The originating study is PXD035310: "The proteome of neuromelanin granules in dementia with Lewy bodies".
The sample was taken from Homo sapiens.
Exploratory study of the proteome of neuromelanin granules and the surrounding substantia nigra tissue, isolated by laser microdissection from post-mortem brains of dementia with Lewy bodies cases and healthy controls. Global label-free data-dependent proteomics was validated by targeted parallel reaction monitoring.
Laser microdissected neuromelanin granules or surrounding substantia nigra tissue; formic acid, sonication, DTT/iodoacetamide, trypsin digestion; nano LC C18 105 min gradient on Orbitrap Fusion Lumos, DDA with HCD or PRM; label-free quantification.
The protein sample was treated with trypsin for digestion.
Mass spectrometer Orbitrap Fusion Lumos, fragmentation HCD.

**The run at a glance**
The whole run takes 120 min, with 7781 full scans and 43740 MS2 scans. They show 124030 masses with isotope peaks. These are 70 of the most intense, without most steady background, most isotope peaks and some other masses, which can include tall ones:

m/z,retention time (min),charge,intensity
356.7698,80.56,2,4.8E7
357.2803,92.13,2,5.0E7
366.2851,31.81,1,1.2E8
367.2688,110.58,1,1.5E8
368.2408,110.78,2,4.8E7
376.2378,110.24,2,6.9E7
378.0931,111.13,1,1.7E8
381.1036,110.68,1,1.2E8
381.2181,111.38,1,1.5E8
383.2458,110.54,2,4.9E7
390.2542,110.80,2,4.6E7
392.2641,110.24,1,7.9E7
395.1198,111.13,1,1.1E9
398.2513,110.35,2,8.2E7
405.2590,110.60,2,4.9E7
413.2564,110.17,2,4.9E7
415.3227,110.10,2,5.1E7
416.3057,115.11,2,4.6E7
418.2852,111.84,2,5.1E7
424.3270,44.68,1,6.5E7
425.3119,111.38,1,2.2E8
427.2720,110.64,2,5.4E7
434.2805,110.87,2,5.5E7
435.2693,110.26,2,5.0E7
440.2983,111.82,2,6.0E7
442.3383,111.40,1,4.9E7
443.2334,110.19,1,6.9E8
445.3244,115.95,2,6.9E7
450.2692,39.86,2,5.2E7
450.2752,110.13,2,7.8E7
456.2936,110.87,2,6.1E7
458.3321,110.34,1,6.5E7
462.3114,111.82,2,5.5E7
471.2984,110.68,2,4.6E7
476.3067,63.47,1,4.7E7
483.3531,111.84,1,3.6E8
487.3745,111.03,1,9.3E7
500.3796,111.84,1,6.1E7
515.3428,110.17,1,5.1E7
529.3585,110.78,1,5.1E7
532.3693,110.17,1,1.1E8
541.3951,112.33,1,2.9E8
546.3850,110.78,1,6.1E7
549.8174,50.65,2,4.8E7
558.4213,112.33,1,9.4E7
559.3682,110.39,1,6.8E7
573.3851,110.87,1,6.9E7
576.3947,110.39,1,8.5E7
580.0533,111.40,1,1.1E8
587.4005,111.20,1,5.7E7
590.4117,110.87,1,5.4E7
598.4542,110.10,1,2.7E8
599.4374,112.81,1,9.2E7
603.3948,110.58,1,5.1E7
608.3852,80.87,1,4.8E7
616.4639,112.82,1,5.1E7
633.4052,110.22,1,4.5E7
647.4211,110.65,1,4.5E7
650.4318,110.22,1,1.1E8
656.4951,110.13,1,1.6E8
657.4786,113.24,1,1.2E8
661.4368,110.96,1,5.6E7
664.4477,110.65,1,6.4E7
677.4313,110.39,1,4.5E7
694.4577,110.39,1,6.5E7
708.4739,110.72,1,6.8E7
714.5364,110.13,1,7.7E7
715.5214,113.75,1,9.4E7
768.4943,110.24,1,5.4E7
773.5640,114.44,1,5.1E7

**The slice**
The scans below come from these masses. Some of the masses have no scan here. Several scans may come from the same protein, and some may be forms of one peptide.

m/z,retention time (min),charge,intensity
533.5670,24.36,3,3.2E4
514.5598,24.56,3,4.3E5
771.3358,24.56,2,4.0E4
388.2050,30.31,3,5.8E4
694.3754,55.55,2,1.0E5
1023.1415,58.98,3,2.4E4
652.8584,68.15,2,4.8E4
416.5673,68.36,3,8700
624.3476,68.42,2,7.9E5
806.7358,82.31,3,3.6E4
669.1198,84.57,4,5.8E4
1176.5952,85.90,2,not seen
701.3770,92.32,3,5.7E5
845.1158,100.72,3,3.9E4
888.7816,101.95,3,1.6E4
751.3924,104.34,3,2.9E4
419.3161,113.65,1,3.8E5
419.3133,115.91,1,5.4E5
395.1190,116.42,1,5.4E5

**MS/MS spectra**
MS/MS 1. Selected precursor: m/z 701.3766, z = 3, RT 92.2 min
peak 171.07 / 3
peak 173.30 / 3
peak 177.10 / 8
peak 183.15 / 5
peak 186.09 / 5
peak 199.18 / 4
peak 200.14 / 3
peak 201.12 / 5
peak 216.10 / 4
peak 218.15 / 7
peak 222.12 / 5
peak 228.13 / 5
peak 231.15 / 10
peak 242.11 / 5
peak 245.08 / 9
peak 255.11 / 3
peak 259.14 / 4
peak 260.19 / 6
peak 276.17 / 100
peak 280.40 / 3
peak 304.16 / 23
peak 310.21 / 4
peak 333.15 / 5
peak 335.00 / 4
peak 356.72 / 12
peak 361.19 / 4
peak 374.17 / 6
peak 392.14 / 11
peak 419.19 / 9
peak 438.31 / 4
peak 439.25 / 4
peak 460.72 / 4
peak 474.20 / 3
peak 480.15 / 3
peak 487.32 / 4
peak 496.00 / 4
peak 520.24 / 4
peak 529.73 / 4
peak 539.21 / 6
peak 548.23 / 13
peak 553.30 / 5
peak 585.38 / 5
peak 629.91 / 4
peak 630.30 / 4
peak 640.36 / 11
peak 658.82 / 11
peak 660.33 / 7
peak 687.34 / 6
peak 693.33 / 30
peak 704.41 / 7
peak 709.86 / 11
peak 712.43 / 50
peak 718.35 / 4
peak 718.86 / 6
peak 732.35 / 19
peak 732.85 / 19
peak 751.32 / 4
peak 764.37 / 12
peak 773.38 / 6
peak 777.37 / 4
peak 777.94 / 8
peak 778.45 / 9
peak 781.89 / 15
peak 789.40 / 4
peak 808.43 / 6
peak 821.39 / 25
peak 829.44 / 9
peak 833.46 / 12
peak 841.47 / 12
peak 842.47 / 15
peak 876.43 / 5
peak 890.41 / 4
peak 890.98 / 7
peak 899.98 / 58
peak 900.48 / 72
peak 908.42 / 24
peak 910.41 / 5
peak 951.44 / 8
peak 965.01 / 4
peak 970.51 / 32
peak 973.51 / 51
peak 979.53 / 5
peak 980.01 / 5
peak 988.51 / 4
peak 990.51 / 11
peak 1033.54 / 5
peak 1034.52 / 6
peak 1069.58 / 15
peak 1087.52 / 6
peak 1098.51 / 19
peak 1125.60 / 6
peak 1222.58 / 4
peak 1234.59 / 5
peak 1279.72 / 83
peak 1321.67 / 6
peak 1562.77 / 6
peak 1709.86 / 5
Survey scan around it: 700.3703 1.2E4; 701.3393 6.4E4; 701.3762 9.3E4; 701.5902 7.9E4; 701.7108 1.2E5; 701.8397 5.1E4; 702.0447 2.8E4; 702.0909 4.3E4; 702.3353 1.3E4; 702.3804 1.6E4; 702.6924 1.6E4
Suggested sequence: [Carbamidomethyl]-VFDEFKPLVEEPQNLIK
Confidence in the match: very likely
Not ruled out: none close
Peaks accounted for: {"276.17": "a2+", "1279.72": "y11+", "900.48": "y15++ 13C", "899.98": "y15++", "973.51": "y16++", "712.43": "y6+", "970.51": "y8+", "304.16": "b2+", "842.47": "y14++", "1069.58": "y9+", "548.23": "b4+", "356.72": "y6++", "833.46": "y14-H2O++", "841.47": "y7+", "640.36": "y11++", "392.14": "internal-FDE", "245.08": "internal-DE", "778.45": "y13++ 13C", "419.19": "b3+", "777.94": "y13++", "890.98": "y15-H2O++", "704.41": "y12++", "260.19": "y2+", "539.21": "internal-FDEF", "228.13": "internal-NL", "1033.54": "b8+", "310.21": "internal-PLV", "460.72": "b7++", "439.25": "internal-PLVE", "520.24": "a4+", "487.32": "y4+", "438.31": "internal-KPLV", "200.14": "internal-NL-CO"}

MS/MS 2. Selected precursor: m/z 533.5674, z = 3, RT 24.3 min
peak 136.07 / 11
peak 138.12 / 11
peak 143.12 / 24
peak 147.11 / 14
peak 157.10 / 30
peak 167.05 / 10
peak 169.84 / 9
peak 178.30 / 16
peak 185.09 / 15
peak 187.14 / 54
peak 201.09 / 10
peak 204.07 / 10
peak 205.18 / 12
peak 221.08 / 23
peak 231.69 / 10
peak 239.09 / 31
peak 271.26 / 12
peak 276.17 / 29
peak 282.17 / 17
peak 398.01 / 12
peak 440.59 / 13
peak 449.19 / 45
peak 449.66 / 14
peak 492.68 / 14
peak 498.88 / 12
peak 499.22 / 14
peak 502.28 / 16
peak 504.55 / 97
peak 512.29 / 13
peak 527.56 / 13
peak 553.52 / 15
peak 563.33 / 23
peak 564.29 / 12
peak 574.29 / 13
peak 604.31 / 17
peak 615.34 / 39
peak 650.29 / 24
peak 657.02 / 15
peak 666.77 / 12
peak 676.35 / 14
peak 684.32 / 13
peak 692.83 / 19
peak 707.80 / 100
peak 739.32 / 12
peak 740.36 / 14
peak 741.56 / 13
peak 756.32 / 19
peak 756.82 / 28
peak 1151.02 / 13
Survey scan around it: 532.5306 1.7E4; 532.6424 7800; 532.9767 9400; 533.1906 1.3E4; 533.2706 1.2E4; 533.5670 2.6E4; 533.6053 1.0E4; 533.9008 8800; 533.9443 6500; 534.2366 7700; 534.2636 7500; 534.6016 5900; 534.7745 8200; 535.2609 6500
Suggested sequence: SPDC[Carbamidomethyl]TH[Carbamidomethyl]DNPLETR
Confidence in the match: long shot
Not ruled out: SPDC[Carbamidomethyl]THD[Carbamidomethyl]NPLETR (long shot)
The doubt is over which residue is modified.
Peaks accounted for (top candidate): {"707.80": "y11++", "504.55": "y12+++", "615.34": "y5+", "157.10": "a2+", "276.17": "y2+", "756.82": "y12++ 13C", "650.29": "y10++", "756.32": "y12++", "185.09": "b2+", "492.68": "b8++", "527.56": "p-H2O+++"}

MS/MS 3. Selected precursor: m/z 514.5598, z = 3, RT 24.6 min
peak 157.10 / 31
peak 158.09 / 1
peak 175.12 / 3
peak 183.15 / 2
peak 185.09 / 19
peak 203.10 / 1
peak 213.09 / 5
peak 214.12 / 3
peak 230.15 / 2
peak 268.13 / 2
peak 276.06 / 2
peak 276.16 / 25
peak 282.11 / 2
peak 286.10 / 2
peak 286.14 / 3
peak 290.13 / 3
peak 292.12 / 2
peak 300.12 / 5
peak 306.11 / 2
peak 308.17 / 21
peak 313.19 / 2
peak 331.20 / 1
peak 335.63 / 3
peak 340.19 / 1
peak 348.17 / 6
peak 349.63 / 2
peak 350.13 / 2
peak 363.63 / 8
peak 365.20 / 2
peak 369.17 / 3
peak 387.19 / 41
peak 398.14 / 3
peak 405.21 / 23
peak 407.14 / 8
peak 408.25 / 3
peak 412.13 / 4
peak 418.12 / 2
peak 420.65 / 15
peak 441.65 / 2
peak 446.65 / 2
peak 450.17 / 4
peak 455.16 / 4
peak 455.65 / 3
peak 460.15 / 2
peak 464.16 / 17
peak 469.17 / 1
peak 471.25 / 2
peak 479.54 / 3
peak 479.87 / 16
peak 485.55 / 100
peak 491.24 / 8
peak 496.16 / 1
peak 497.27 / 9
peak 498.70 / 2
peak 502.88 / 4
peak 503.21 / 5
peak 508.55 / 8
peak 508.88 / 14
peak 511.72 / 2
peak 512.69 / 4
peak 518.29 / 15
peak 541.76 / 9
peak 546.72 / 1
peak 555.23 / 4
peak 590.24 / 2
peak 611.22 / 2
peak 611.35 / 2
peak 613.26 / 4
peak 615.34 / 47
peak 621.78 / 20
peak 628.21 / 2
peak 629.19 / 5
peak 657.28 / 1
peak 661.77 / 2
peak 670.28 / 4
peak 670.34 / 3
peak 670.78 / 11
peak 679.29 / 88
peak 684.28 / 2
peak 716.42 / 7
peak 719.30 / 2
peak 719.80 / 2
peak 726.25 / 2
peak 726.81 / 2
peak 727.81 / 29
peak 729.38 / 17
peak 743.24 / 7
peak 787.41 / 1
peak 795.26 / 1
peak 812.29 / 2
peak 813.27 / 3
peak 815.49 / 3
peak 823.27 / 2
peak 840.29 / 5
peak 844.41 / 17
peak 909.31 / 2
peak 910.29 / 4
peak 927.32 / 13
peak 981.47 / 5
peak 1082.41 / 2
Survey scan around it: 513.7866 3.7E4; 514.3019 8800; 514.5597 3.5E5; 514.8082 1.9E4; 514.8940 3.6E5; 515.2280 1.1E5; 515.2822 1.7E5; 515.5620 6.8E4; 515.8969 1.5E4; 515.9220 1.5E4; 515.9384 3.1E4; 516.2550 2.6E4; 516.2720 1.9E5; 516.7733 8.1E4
Suggested sequence: SPDC[Carbamidomethyl]THDNPLETR
Confidence in the match: near certain
Not ruled out: none close
Peaks accounted for: {"485.55": "y12+++", "679.29": "y11++", "615.34": "y5+", "157.10": "a2+", "727.81": "y12++", "276.16": "y2+", "405.21": "y3+", "308.17": "y5++", "621.78": "y10++", "185.09": "b2+", "729.38": "y6+", "844.41": "y7+", "464.16": "b8++", "518.29": "y4+", "508.88": "p-NH3+++", "927.32": "b8+", "670.78": "y11-NH3++", "541.76": "y9++", "491.24": "y8++", "407.14": "b7++", "508.55": "p-H2O+++", "981.47": "y8+", "213.09": "internal-PD", "300.12": "b3+", "613.26": "y10-NH3++", "910.29": "b8-NH3+", "670.28": "y11-H2O++", "512.69": "b9++", "455.16": "b8-H2O++", "175.12": "y1+", "398.14": "b7-H2O++", "813.27": "b7+", "455.65": "b8-NH3++", "719.80": "y12-NH3++ 13C", "719.30": "y12-NH3++", "282.11": "b3-H2O+", "909.31": "b8-H2O+", "726.25": "internal-PDC[Carbamidomethyl]THD", "611.22": "internal-PDC[Carbamidomethyl]TH", "349.63": "b6++", "684.28": "b12++", "365.20": "y6++", "460.15": "b4+", "276.06": "internal-DC[Carbamidomethyl]", "795.26": "b7-H2O+", "340.19": "internal-PLE", "158.09": "y1-NH3+"}

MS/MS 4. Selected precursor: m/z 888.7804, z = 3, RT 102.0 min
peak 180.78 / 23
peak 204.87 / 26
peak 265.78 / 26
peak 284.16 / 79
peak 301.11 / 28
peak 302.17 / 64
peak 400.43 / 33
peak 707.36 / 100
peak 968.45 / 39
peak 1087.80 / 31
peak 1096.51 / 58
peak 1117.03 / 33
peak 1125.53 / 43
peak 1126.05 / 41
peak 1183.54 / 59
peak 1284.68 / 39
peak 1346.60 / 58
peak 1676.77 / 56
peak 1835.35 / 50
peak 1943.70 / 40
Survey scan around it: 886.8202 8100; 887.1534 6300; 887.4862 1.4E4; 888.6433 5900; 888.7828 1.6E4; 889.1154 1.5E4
Suggested sequence: STLINSLFLTDLYSPEYPGPSH[Carbamidomethyl]R
Confidence in the match: long shot
Not ruled out: none close
Peaks accounted for: {"707.36": "y6+", "284.16": "b3-H2O+", "302.17": "b3+", "1183.54": "y10+", "1346.60": "y11+", "1096.51": "y9+", "1125.53": "y19++", "968.45": "y16++", "1117.03": "y19-NH3++"}

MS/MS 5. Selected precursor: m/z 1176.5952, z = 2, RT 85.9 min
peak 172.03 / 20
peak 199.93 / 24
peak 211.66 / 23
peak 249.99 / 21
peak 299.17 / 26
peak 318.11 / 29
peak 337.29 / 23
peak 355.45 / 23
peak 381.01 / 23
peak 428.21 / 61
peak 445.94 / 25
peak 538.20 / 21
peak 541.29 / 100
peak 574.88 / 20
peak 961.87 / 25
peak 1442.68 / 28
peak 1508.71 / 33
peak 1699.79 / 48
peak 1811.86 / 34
Suggested sequence: EIQGIEKHPYPESKPEEVSR
Confidence in the match: toss-up
Not ruled out: none close
Peaks accounted for: {"541.29": "b5+", "428.21": "b4+", "1811.86": "y15+", "1508.71": "b13+", "299.17": "internal-IQG"}

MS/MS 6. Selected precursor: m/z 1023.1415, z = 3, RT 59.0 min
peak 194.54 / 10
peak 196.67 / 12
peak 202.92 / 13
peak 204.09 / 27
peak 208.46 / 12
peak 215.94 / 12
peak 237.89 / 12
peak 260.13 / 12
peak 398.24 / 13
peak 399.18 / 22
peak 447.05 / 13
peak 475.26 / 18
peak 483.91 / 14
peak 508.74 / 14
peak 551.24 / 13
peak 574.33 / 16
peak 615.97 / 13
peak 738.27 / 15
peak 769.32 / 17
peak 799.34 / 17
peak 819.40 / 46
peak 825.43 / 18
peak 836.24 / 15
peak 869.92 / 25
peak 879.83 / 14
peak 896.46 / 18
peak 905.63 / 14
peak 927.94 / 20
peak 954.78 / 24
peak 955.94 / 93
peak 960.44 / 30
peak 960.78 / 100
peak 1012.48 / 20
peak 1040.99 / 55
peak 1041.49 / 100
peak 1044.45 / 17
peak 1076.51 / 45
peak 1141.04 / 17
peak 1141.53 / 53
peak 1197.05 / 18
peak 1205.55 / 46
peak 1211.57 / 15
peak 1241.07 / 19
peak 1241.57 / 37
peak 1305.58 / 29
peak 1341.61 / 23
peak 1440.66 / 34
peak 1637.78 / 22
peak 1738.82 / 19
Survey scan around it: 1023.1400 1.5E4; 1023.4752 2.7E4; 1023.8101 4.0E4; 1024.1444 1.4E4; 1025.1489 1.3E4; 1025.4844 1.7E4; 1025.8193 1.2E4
Suggested sequence: STPTAEAEEAGIGDTPSLEDEAAGH[Carbamidomethyl]VTQAR
Confidence in the match: likely
Not ruled out: none close
Peaks accounted for: {"960.78": "y28+++ 13C", "1041.49": "y20++ 13C", "955.94": "y18++", "1040.99": "y20++", "1205.55": "y23++", "819.40": "y15++", "1076.51": "y21++", "1241.57": "y24++ 13C", "960.44": "y28+++", "1305.58": "y25++", "869.92": "y16++", "1637.78": "y15+", "399.18": "internal-PTAE", "1012.48": "y19++", "1738.82": "y16+", "1241.07": "y24++", "896.46": "y8+", "475.26": "y4+", "1197.05": "y23-NH3++", "825.43": "y7+", "1044.45": "b11+", "1141.04": "y22++", "769.32": "b8-H2O+", "574.33": "y5+", "1211.57": "y11+"}

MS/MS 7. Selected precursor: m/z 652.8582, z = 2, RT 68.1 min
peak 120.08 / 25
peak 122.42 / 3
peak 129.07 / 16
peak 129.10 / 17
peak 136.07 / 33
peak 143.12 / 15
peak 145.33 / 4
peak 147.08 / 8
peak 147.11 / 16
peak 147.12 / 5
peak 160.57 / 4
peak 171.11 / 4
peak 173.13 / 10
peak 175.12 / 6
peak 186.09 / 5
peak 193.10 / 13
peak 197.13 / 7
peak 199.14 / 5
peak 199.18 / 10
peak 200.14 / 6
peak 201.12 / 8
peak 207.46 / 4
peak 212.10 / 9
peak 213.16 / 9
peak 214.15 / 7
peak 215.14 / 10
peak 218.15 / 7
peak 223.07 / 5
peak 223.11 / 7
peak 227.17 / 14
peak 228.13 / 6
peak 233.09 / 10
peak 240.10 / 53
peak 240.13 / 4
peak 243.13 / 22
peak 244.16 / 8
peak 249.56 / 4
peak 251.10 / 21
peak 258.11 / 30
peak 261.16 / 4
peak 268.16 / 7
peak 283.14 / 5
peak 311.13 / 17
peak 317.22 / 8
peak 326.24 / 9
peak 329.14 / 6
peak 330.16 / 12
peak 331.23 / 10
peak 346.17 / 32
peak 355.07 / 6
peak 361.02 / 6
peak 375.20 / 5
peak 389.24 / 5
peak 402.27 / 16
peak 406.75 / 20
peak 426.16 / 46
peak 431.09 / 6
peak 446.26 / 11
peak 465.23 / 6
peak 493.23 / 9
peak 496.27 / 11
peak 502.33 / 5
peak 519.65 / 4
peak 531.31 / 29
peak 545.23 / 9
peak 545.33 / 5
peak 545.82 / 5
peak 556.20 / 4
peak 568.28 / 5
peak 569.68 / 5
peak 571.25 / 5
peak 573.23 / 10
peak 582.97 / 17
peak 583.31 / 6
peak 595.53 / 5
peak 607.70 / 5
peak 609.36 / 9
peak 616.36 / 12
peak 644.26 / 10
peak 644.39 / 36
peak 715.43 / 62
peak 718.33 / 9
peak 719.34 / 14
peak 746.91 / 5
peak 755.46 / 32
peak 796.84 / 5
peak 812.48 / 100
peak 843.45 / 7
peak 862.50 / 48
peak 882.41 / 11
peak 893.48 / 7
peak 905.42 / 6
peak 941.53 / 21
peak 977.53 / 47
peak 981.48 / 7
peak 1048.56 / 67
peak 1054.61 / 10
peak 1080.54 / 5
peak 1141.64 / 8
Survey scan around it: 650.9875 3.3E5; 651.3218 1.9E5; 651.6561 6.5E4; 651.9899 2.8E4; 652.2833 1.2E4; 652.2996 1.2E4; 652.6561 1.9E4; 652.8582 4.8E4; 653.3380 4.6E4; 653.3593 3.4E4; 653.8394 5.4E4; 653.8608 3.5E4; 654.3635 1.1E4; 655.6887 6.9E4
Suggested sequence: YSLEPVAVE[Carbamidomethyl]LK
Confidence in the match: toss-up
Not ruled out: none close
Peaks accounted for: {"812.48": "y7+", "715.43": "y6+", "136.07": "imm(Y)", "346.17": "b3-H2O+", "251.10": "b2+", "941.53": "y8+", "406.75": "y7++", "129.10": "y1-H2O+", "147.11": "y1+", "616.36": "y5+", "330.16": "internal-SLE", "446.26": "y3+", "233.09": "b2-H2O+", "1054.61": "y9+", "493.23": "b4+", "1141.64": "y10+", "268.16": "internal-PVA", "223.11": "a2+", "465.23": "a4+", "545.33": "y4+"}

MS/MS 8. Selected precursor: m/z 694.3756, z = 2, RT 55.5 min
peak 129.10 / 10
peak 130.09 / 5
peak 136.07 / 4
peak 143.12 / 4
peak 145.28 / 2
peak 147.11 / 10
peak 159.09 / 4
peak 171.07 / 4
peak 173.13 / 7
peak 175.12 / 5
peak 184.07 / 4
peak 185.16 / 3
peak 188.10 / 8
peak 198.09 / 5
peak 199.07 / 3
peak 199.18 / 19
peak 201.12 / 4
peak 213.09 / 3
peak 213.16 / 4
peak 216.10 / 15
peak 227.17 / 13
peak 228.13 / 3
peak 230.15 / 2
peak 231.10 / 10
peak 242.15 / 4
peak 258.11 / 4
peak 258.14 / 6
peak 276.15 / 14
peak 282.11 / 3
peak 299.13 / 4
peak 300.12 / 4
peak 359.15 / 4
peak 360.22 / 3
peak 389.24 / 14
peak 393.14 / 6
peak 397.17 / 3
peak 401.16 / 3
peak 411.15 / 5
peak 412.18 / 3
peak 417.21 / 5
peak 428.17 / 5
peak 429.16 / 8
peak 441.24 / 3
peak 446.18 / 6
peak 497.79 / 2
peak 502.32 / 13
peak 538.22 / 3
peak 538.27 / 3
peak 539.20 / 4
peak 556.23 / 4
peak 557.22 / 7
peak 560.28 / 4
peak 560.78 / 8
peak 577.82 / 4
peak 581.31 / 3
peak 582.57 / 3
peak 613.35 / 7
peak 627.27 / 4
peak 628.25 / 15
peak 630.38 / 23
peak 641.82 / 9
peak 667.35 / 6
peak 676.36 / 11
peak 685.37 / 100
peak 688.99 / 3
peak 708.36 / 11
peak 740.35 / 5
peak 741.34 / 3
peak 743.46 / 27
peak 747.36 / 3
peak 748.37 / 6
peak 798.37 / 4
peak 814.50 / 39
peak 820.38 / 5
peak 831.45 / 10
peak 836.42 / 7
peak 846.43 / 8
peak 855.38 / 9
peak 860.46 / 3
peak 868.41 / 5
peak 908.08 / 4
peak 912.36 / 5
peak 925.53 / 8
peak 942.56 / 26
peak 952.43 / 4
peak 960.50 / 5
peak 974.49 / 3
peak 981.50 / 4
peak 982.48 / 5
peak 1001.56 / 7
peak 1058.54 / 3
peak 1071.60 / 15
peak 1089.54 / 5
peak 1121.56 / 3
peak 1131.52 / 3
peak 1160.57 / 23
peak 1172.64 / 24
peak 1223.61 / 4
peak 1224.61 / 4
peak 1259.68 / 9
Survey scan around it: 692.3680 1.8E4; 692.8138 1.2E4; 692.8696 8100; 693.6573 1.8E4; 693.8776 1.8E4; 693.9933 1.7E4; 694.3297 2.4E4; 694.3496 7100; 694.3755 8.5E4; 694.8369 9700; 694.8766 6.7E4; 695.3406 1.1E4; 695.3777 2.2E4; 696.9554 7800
Suggested sequence: QSTEQAIQLLEK
Confidence in the match: near certain
Not ruled out: none close
Peaks accounted for: {"685.37": "p-H2O++", "814.50": "y7+", "743.46": "y6+", "942.56": "y8+", "1172.64": "y10+", "630.38": "y5+", "199.18": "internal-LL-CO", "628.25": "b6-NH3+", "216.10": "b2+", "1071.60": "y9+", "276.15": "y2+", "389.24": "y3+", "502.32": "y4+", "227.17": "internal-LL", "129.10": "y1-H2O+", "147.11": "y1+", "231.10": "internal-TE", "1259.68": "y11+", "925.53": "y8-NH3+", "429.16": "b4-NH3+", "188.10": "a2+", "613.35": "y5-NH3+", "557.22": "b5-NH3+", "258.14": "y2-H2O+", "446.18": "b4+", "130.09": "y1-NH3+", "428.17": "b4-H2O+", "198.09": "b2-H2O+", "982.48": "b9-NH3+", "740.35": "b7-H2O+", "868.41": "b8-H2O+", "577.82": "y10-H2O++", "359.15": "internal-TEQ", "1224.61": "b11-NH3+", "299.13": "b3-H2O+", "300.12": "b3-NH3+", "1223.61": "b11-H2O+", "258.11": "internal-EQ", "242.15": "internal-IQ", "556.23": "b5-H2O+", "981.50": "b9-H2O+", "627.27": "b6-H2O+", "199.07": "b2-NH3+", "441.24": "internal-QAIQ", "213.09": "internal-TE-H2O", "741.34": "b7-NH3+"}

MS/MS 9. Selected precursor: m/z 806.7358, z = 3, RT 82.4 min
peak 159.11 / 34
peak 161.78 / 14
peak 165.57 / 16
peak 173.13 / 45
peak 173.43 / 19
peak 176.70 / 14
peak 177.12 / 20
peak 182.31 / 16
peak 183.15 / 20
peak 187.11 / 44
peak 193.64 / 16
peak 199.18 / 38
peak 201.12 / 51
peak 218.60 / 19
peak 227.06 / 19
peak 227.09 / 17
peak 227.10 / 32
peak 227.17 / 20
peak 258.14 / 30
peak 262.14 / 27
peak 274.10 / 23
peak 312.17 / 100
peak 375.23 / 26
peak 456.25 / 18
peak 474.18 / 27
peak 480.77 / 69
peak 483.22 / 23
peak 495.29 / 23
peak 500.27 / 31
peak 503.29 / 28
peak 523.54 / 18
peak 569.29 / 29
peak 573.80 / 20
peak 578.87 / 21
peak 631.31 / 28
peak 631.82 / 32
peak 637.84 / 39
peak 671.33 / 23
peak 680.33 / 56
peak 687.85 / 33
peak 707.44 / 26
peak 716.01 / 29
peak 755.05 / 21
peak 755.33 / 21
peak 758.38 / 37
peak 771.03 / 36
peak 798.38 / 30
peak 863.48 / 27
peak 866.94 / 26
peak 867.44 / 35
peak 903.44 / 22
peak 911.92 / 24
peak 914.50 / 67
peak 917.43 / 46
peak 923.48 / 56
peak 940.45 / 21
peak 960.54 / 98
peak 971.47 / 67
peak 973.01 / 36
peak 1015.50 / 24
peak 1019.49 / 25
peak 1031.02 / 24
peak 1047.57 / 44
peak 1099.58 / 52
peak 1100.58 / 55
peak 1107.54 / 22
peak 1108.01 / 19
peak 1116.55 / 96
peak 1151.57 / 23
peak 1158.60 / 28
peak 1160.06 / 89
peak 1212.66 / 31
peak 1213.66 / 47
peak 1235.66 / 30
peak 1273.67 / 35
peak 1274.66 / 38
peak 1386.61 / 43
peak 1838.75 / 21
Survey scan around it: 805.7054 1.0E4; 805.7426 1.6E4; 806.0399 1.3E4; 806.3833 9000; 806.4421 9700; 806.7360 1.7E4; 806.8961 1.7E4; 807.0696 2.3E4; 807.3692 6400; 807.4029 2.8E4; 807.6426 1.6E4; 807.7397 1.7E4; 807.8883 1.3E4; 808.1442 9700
Suggested sequence: VSGDDVIEKDSPESPFEVIIDK
Confidence in the match: near certain
Not ruled out: none close
Peaks accounted for: {"960.54": "y8+", "1116.55": "y20++", "1160.06": "y21++", "480.77": "y8++", "923.48": "y16++", "187.11": "b2+", "1047.57": "y9+", "973.01": "y17++", "1273.67": "y11+", "867.44": "y15++ 13C", "159.11": "a2+", "1158.60": "y10-H2O+", "863.48": "y7+", "474.18": "b5+", "262.14": "y2+", "866.94": "y15++", "375.23": "y3+", "1107.54": "y20-H2O++"}

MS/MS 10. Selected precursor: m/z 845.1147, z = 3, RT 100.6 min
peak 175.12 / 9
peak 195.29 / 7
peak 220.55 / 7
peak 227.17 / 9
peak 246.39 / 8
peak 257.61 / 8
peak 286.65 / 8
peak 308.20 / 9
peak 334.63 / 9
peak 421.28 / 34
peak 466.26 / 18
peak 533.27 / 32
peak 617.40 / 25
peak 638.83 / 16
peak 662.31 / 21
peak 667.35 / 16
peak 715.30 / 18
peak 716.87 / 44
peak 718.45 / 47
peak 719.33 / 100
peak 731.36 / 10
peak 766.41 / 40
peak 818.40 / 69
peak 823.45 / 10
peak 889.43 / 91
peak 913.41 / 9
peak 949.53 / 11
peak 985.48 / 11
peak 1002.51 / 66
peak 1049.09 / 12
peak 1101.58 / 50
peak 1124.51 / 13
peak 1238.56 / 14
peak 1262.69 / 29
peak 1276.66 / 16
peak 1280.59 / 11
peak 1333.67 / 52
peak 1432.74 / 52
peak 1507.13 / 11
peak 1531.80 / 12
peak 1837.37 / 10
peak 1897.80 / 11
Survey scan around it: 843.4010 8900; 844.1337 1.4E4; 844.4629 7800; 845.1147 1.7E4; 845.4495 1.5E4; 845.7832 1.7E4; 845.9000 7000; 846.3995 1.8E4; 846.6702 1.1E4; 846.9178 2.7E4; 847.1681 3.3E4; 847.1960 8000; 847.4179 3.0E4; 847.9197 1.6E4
Suggested sequence: LPPLPVTPGM[Oxidation]EGAGVVIAVGEGVSDR
Confidence in the match: very likely
Not ruled out: PLPLPVTPGM[Oxidation]EGAGVVIAVGEGVSDR (long shot)
These differ by one swap of neighbours.
Peaks accounted for (top candidate): {"719.33": "y7+", "889.43": "y9+", "818.40": "y8+", "1002.51": "y10+", "1333.67": "b14+", "1432.74": "b15+", "1101.58": "y11+", "718.45": "b7+", "421.28": "b4+", "533.27": "y5+", "617.40": "b6+", "662.31": "y6+", "1276.66": "b13+", "1531.80": "b16+", "985.48": "y10-NH3+", "175.12": "y1+", "308.20": "b3+"}

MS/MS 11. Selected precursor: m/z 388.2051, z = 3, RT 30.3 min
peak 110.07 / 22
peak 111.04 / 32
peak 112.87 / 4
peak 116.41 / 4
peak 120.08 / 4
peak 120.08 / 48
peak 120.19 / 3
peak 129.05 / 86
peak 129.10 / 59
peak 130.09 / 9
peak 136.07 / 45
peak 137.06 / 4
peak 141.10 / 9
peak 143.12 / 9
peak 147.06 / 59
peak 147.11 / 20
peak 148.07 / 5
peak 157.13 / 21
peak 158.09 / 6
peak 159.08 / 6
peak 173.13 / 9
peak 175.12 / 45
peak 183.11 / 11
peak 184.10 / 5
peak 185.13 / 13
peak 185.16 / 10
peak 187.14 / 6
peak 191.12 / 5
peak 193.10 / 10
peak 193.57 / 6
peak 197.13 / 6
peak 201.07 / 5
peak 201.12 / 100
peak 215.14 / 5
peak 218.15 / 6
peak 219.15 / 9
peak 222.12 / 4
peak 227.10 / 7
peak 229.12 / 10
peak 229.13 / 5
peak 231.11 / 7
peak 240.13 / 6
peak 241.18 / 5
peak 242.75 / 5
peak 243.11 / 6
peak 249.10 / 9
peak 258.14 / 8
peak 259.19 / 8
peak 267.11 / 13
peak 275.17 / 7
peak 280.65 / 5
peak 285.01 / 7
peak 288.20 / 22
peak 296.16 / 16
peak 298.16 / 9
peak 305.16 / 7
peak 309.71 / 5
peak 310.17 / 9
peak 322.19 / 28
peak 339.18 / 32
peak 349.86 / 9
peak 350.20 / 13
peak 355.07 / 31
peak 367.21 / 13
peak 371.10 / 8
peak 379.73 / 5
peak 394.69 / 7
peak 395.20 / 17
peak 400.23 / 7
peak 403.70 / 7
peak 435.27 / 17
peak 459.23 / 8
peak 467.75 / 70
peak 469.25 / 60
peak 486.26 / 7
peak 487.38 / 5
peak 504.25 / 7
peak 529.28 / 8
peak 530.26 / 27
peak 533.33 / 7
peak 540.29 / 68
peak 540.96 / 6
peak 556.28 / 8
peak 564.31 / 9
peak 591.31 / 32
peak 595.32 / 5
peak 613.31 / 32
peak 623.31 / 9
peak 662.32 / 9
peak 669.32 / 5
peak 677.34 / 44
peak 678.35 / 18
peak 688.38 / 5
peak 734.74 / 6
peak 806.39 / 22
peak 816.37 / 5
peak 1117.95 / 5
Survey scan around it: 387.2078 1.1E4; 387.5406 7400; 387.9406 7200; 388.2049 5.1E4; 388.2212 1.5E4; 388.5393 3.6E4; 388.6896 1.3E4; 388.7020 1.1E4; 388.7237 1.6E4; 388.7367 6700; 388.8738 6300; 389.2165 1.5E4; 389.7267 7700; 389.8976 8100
Suggested sequence: DIKEHAFFR
Confidence in the match: near certain
Not ruled out: none close
Peaks accounted for: {"201.12": "a2+", "467.75": "y7++", "540.29": "y4+", "469.25": "y3+", "120.08": "imm(F)", "175.12": "y1+", "339.18": "y5++", "322.19": "y2+", "110.07": "imm(H)", "806.39": "y6+", "395.20": "internal-KEH", "229.12": "b2+", "349.86": "y8+++", "623.31": "b5+", "459.23": "y7-NH3++", "394.69": "y6-H2O++", "403.70": "y6++", "305.16": "y2-NH3+", "158.09": "y1-NH3+", "595.32": "a5+"}

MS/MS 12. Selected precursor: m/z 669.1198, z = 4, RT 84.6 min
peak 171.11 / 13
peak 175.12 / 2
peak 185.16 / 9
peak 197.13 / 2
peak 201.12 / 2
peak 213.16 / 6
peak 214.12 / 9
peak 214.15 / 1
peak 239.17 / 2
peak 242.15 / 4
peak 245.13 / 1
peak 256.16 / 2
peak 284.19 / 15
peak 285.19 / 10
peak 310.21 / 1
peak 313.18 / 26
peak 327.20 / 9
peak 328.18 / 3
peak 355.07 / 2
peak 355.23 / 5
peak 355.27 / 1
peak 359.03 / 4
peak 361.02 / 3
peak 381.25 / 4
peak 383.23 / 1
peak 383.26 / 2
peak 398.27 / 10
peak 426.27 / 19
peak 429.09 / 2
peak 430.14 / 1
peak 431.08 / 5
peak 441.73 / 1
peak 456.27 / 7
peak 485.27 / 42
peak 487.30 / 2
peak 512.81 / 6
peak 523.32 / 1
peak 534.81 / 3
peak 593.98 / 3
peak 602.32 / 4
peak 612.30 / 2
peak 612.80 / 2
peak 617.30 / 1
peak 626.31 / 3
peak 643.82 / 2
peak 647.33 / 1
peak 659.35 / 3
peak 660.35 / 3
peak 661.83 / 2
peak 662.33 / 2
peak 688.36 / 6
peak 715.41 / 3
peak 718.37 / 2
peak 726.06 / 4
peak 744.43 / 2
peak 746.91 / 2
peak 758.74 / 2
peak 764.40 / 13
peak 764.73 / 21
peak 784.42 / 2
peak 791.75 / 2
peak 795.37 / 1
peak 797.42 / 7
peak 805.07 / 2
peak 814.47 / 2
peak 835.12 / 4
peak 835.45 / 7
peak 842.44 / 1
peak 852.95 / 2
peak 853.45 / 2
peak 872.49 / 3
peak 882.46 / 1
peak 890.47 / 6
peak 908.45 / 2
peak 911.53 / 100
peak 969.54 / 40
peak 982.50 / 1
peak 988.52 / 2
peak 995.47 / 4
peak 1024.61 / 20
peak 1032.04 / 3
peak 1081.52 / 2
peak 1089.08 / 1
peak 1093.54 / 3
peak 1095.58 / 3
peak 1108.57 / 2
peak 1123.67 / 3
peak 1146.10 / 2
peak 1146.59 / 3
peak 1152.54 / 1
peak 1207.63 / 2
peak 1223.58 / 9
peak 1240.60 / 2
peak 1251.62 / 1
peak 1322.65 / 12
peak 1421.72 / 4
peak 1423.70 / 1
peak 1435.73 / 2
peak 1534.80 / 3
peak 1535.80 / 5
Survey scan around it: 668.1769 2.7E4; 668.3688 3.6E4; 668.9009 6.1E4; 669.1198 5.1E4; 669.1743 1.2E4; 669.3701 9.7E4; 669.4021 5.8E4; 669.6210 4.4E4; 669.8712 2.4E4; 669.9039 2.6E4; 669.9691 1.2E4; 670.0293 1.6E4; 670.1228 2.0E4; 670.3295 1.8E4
Suggested sequence: AVLVDLSGTLHIEDAAVPGAQEALKR
Confidence in the match: near certain
Not ruled out: none close
Peaks accounted for: {"485.27": "y9++", "969.54": "y9+", "764.73": "y22+++ 13C", "284.19": "b3+", "764.40": "y22+++", "171.11": "b2+", "835.45": "y24+++ 13C", "797.42": "y23+++", "688.36": "y20+++", "1535.80": "b15+ 13C", "835.12": "y24+++", "242.15": "internal-AAV", "726.06": "y21+++", "872.49": "y8+", "328.18": "internal-LVD", "1146.59": "y22++ 13C", "659.35": "y19+++", "1032.04": "y20++", "1534.80": "b15+", "534.81": "y10++", "853.45": "b17++ 13C", "988.52": "y19++", "383.26": "b4+", "852.95": "b17++", "175.12": "y1+", "744.43": "y6+", "784.42": "y15++", "1146.10": "y22++", "355.27": "a4+"}
Apparently also in the isolation window: AAAVLPVLDLAQR (2+), giving b3+ 214.12, b4+ 313.18, b5+ 426.27, y4+ 487.30, b6+ 523.32, y5+ 602.32, y6+ 715.41, y7+ 814.47, y8+ 911.53, y9+ 1024.61, y10+ 1123.67

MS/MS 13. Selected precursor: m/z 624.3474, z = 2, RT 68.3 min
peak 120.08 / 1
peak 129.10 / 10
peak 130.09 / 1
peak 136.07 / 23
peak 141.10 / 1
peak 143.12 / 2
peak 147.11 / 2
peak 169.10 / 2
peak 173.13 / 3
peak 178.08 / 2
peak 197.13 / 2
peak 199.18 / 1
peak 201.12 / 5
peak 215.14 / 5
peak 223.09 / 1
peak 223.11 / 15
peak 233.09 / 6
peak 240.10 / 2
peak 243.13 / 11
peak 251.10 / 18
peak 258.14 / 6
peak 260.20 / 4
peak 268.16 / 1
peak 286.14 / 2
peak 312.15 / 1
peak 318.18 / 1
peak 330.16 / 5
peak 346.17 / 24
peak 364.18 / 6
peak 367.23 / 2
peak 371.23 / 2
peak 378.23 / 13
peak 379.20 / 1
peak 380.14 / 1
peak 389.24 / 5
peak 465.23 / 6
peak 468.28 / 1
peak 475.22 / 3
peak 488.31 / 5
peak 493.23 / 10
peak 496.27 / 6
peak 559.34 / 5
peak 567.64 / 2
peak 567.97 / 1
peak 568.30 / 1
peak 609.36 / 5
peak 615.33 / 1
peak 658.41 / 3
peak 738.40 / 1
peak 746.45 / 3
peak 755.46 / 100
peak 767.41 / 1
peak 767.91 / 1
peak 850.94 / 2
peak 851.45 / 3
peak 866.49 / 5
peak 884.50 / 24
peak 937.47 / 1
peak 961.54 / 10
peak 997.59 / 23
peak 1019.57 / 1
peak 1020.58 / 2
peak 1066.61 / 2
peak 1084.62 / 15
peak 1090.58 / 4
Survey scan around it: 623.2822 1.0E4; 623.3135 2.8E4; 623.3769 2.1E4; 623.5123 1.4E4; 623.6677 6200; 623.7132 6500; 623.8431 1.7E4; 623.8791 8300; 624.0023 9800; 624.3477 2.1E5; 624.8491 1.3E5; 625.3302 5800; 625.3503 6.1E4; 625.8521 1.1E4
Suggested sequence: YSLEPVAVELK
Confidence in the match: near certain
Not ruled out: none close
Peaks accounted for: {"755.46": "y7+", "884.50": "y8+", "346.17": "b3-H2O+", "136.07": "imm(Y)", "997.59": "y9+", "251.10": "b2+", "1084.62": "y10+", "223.11": "a2+", "378.23": "y7++", "243.13": "internal-LE", "129.10": "y1-H2O+", "493.23": "b4+", "465.23": "a4+", "364.18": "b3+", "496.27": "internal-PVAVE", "233.09": "b2-H2O+", "330.16": "internal-SLE", "389.24": "y3+", "866.49": "y8-H2O+", "201.12": "internal-SL", "609.36": "internal-PVAVEL", "215.14": "internal-LE-CO", "488.31": "y4+", "559.34": "y5+", "260.20": "y2+", "658.41": "y6+", "173.13": "internal-SL-CO", "475.22": "b4-H2O+", "147.11": "y1+", "367.23": "internal-PVAV", "1066.61": "y10-H2O+", "197.13": "internal-PV", "371.23": "y3-H2O+", "268.16": "internal-PVA", "615.33": "p-H2O++", "130.09": "y1-NH3+", "312.15": "internal-SLE-H2O"}

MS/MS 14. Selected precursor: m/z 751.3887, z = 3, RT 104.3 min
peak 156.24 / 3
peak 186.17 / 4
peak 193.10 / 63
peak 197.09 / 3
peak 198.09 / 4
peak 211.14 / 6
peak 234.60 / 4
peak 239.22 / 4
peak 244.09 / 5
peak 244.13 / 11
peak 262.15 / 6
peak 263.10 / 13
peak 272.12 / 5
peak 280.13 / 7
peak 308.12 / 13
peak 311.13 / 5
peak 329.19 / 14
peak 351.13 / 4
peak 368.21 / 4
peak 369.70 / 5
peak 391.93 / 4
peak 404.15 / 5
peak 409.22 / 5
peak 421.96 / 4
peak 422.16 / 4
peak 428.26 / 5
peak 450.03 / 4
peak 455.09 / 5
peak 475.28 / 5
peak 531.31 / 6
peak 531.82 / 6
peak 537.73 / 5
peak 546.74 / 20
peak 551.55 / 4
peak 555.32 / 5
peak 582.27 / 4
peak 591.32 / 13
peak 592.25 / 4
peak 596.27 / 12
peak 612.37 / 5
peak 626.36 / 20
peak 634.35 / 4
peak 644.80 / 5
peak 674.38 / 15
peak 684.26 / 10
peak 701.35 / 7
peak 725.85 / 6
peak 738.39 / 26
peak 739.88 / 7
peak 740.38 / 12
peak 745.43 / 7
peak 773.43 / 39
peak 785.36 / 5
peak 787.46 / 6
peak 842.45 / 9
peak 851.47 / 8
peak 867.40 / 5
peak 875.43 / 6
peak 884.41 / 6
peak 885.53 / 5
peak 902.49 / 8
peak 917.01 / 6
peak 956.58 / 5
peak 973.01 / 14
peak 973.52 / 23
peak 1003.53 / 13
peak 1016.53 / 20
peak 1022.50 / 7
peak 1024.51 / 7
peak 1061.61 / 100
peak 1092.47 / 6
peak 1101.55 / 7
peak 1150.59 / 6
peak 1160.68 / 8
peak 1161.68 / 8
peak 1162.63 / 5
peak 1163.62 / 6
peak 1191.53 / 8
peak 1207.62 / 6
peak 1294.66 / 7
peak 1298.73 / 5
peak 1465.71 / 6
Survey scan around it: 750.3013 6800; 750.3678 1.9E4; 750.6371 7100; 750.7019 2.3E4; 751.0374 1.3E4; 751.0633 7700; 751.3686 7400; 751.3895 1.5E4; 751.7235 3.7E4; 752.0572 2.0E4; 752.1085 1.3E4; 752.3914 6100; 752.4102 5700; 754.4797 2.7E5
Suggested sequence: [Carbamidomethyl]-YSNFDVATHVPLIFYVPGR
Confidence in the match: likely
Not ruled out: none close
Peaks accounted for: {"1061.61": "y9+", "193.10": "a1+", "738.39": "y6+", "973.52": "y17++ 13C", "1016.53": "y18++", "546.74": "b9++", "329.19": "y3+", "973.01": "y17++", "263.10": "internal-FD", "591.32": "y5+", "308.12": "b2+", "596.27": "b10++", "684.26": "b5+", "842.45": "y15++", "1161.68": "y10+ 13C", "1160.68": "y10+", "851.47": "y7+", "1191.53": "b10+", "701.35": "b12++", "280.13": "a2+", "211.14": "internal-PL", "1092.47": "b9+", "531.31": "y9++", "428.26": "y4+", "409.22": "internal-VATH", "644.80": "b11++", "404.15": "b3-H2O+", "369.70": "y6++", "537.73": "b9-H2O++", "422.16": "b3+"}

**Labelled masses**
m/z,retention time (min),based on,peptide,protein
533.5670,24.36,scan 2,SPDC[Carbamidomethyl]TH[Carbamidomethyl]DNPLETR (only a guess),"ATP1A3, if the peptide is right"
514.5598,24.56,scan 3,SPDC[Carbamidomethyl]THDNPLETR,ATP1A3
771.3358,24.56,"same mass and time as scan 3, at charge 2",SPDC[Carbamidomethyl]THDNPLETR,ATP1A3
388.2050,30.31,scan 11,DIKEHAFFR,PRKCB
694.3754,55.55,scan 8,QSTEQAIQLLEK,IDS
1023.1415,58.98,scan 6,STPTAEAEEAGIGDTPSLEDEAAGH[Carbamidomethyl]VTQAR (uncertain),"a variant or close relative of MAPT, if the peptide is right"
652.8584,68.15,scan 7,YSLEPVAVE[Carbamidomethyl]LK (uncertain),"PGK1, if the peptide is right"
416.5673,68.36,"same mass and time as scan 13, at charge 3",YSLEPVAVELK,PGK1
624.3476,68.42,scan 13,YSLEPVAVELK,PGK1
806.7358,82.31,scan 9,VSGDDVIEKDSPESPFEVIIDK,RTN3
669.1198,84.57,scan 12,AVLVDLSGTLHIEDAAVPGAQEALKR,HDHD2
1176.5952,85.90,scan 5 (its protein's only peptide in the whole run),EIQGIEKHPYPESKPEEVSR (uncertain),"PPP1R3A, if the peptide is right (rests on one peptide)"
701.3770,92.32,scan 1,[Carbamidomethyl]-VFDEFKPLVEEPQNLIK,ALB
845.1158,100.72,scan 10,LPPLPVTPGM[Oxidation]EGAGVVIAVGEGVSDR,VAT1
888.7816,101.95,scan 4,STLINSLFLTDLYSPEYPGPSH[Carbamidomethyl]R (only a guess),"SEPTIN7, if the peptide is right"
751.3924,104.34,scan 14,[Carbamidomethyl]-YSNFDVATHVPLIFYVPGR (uncertain),"IDS, if the peptide is right"
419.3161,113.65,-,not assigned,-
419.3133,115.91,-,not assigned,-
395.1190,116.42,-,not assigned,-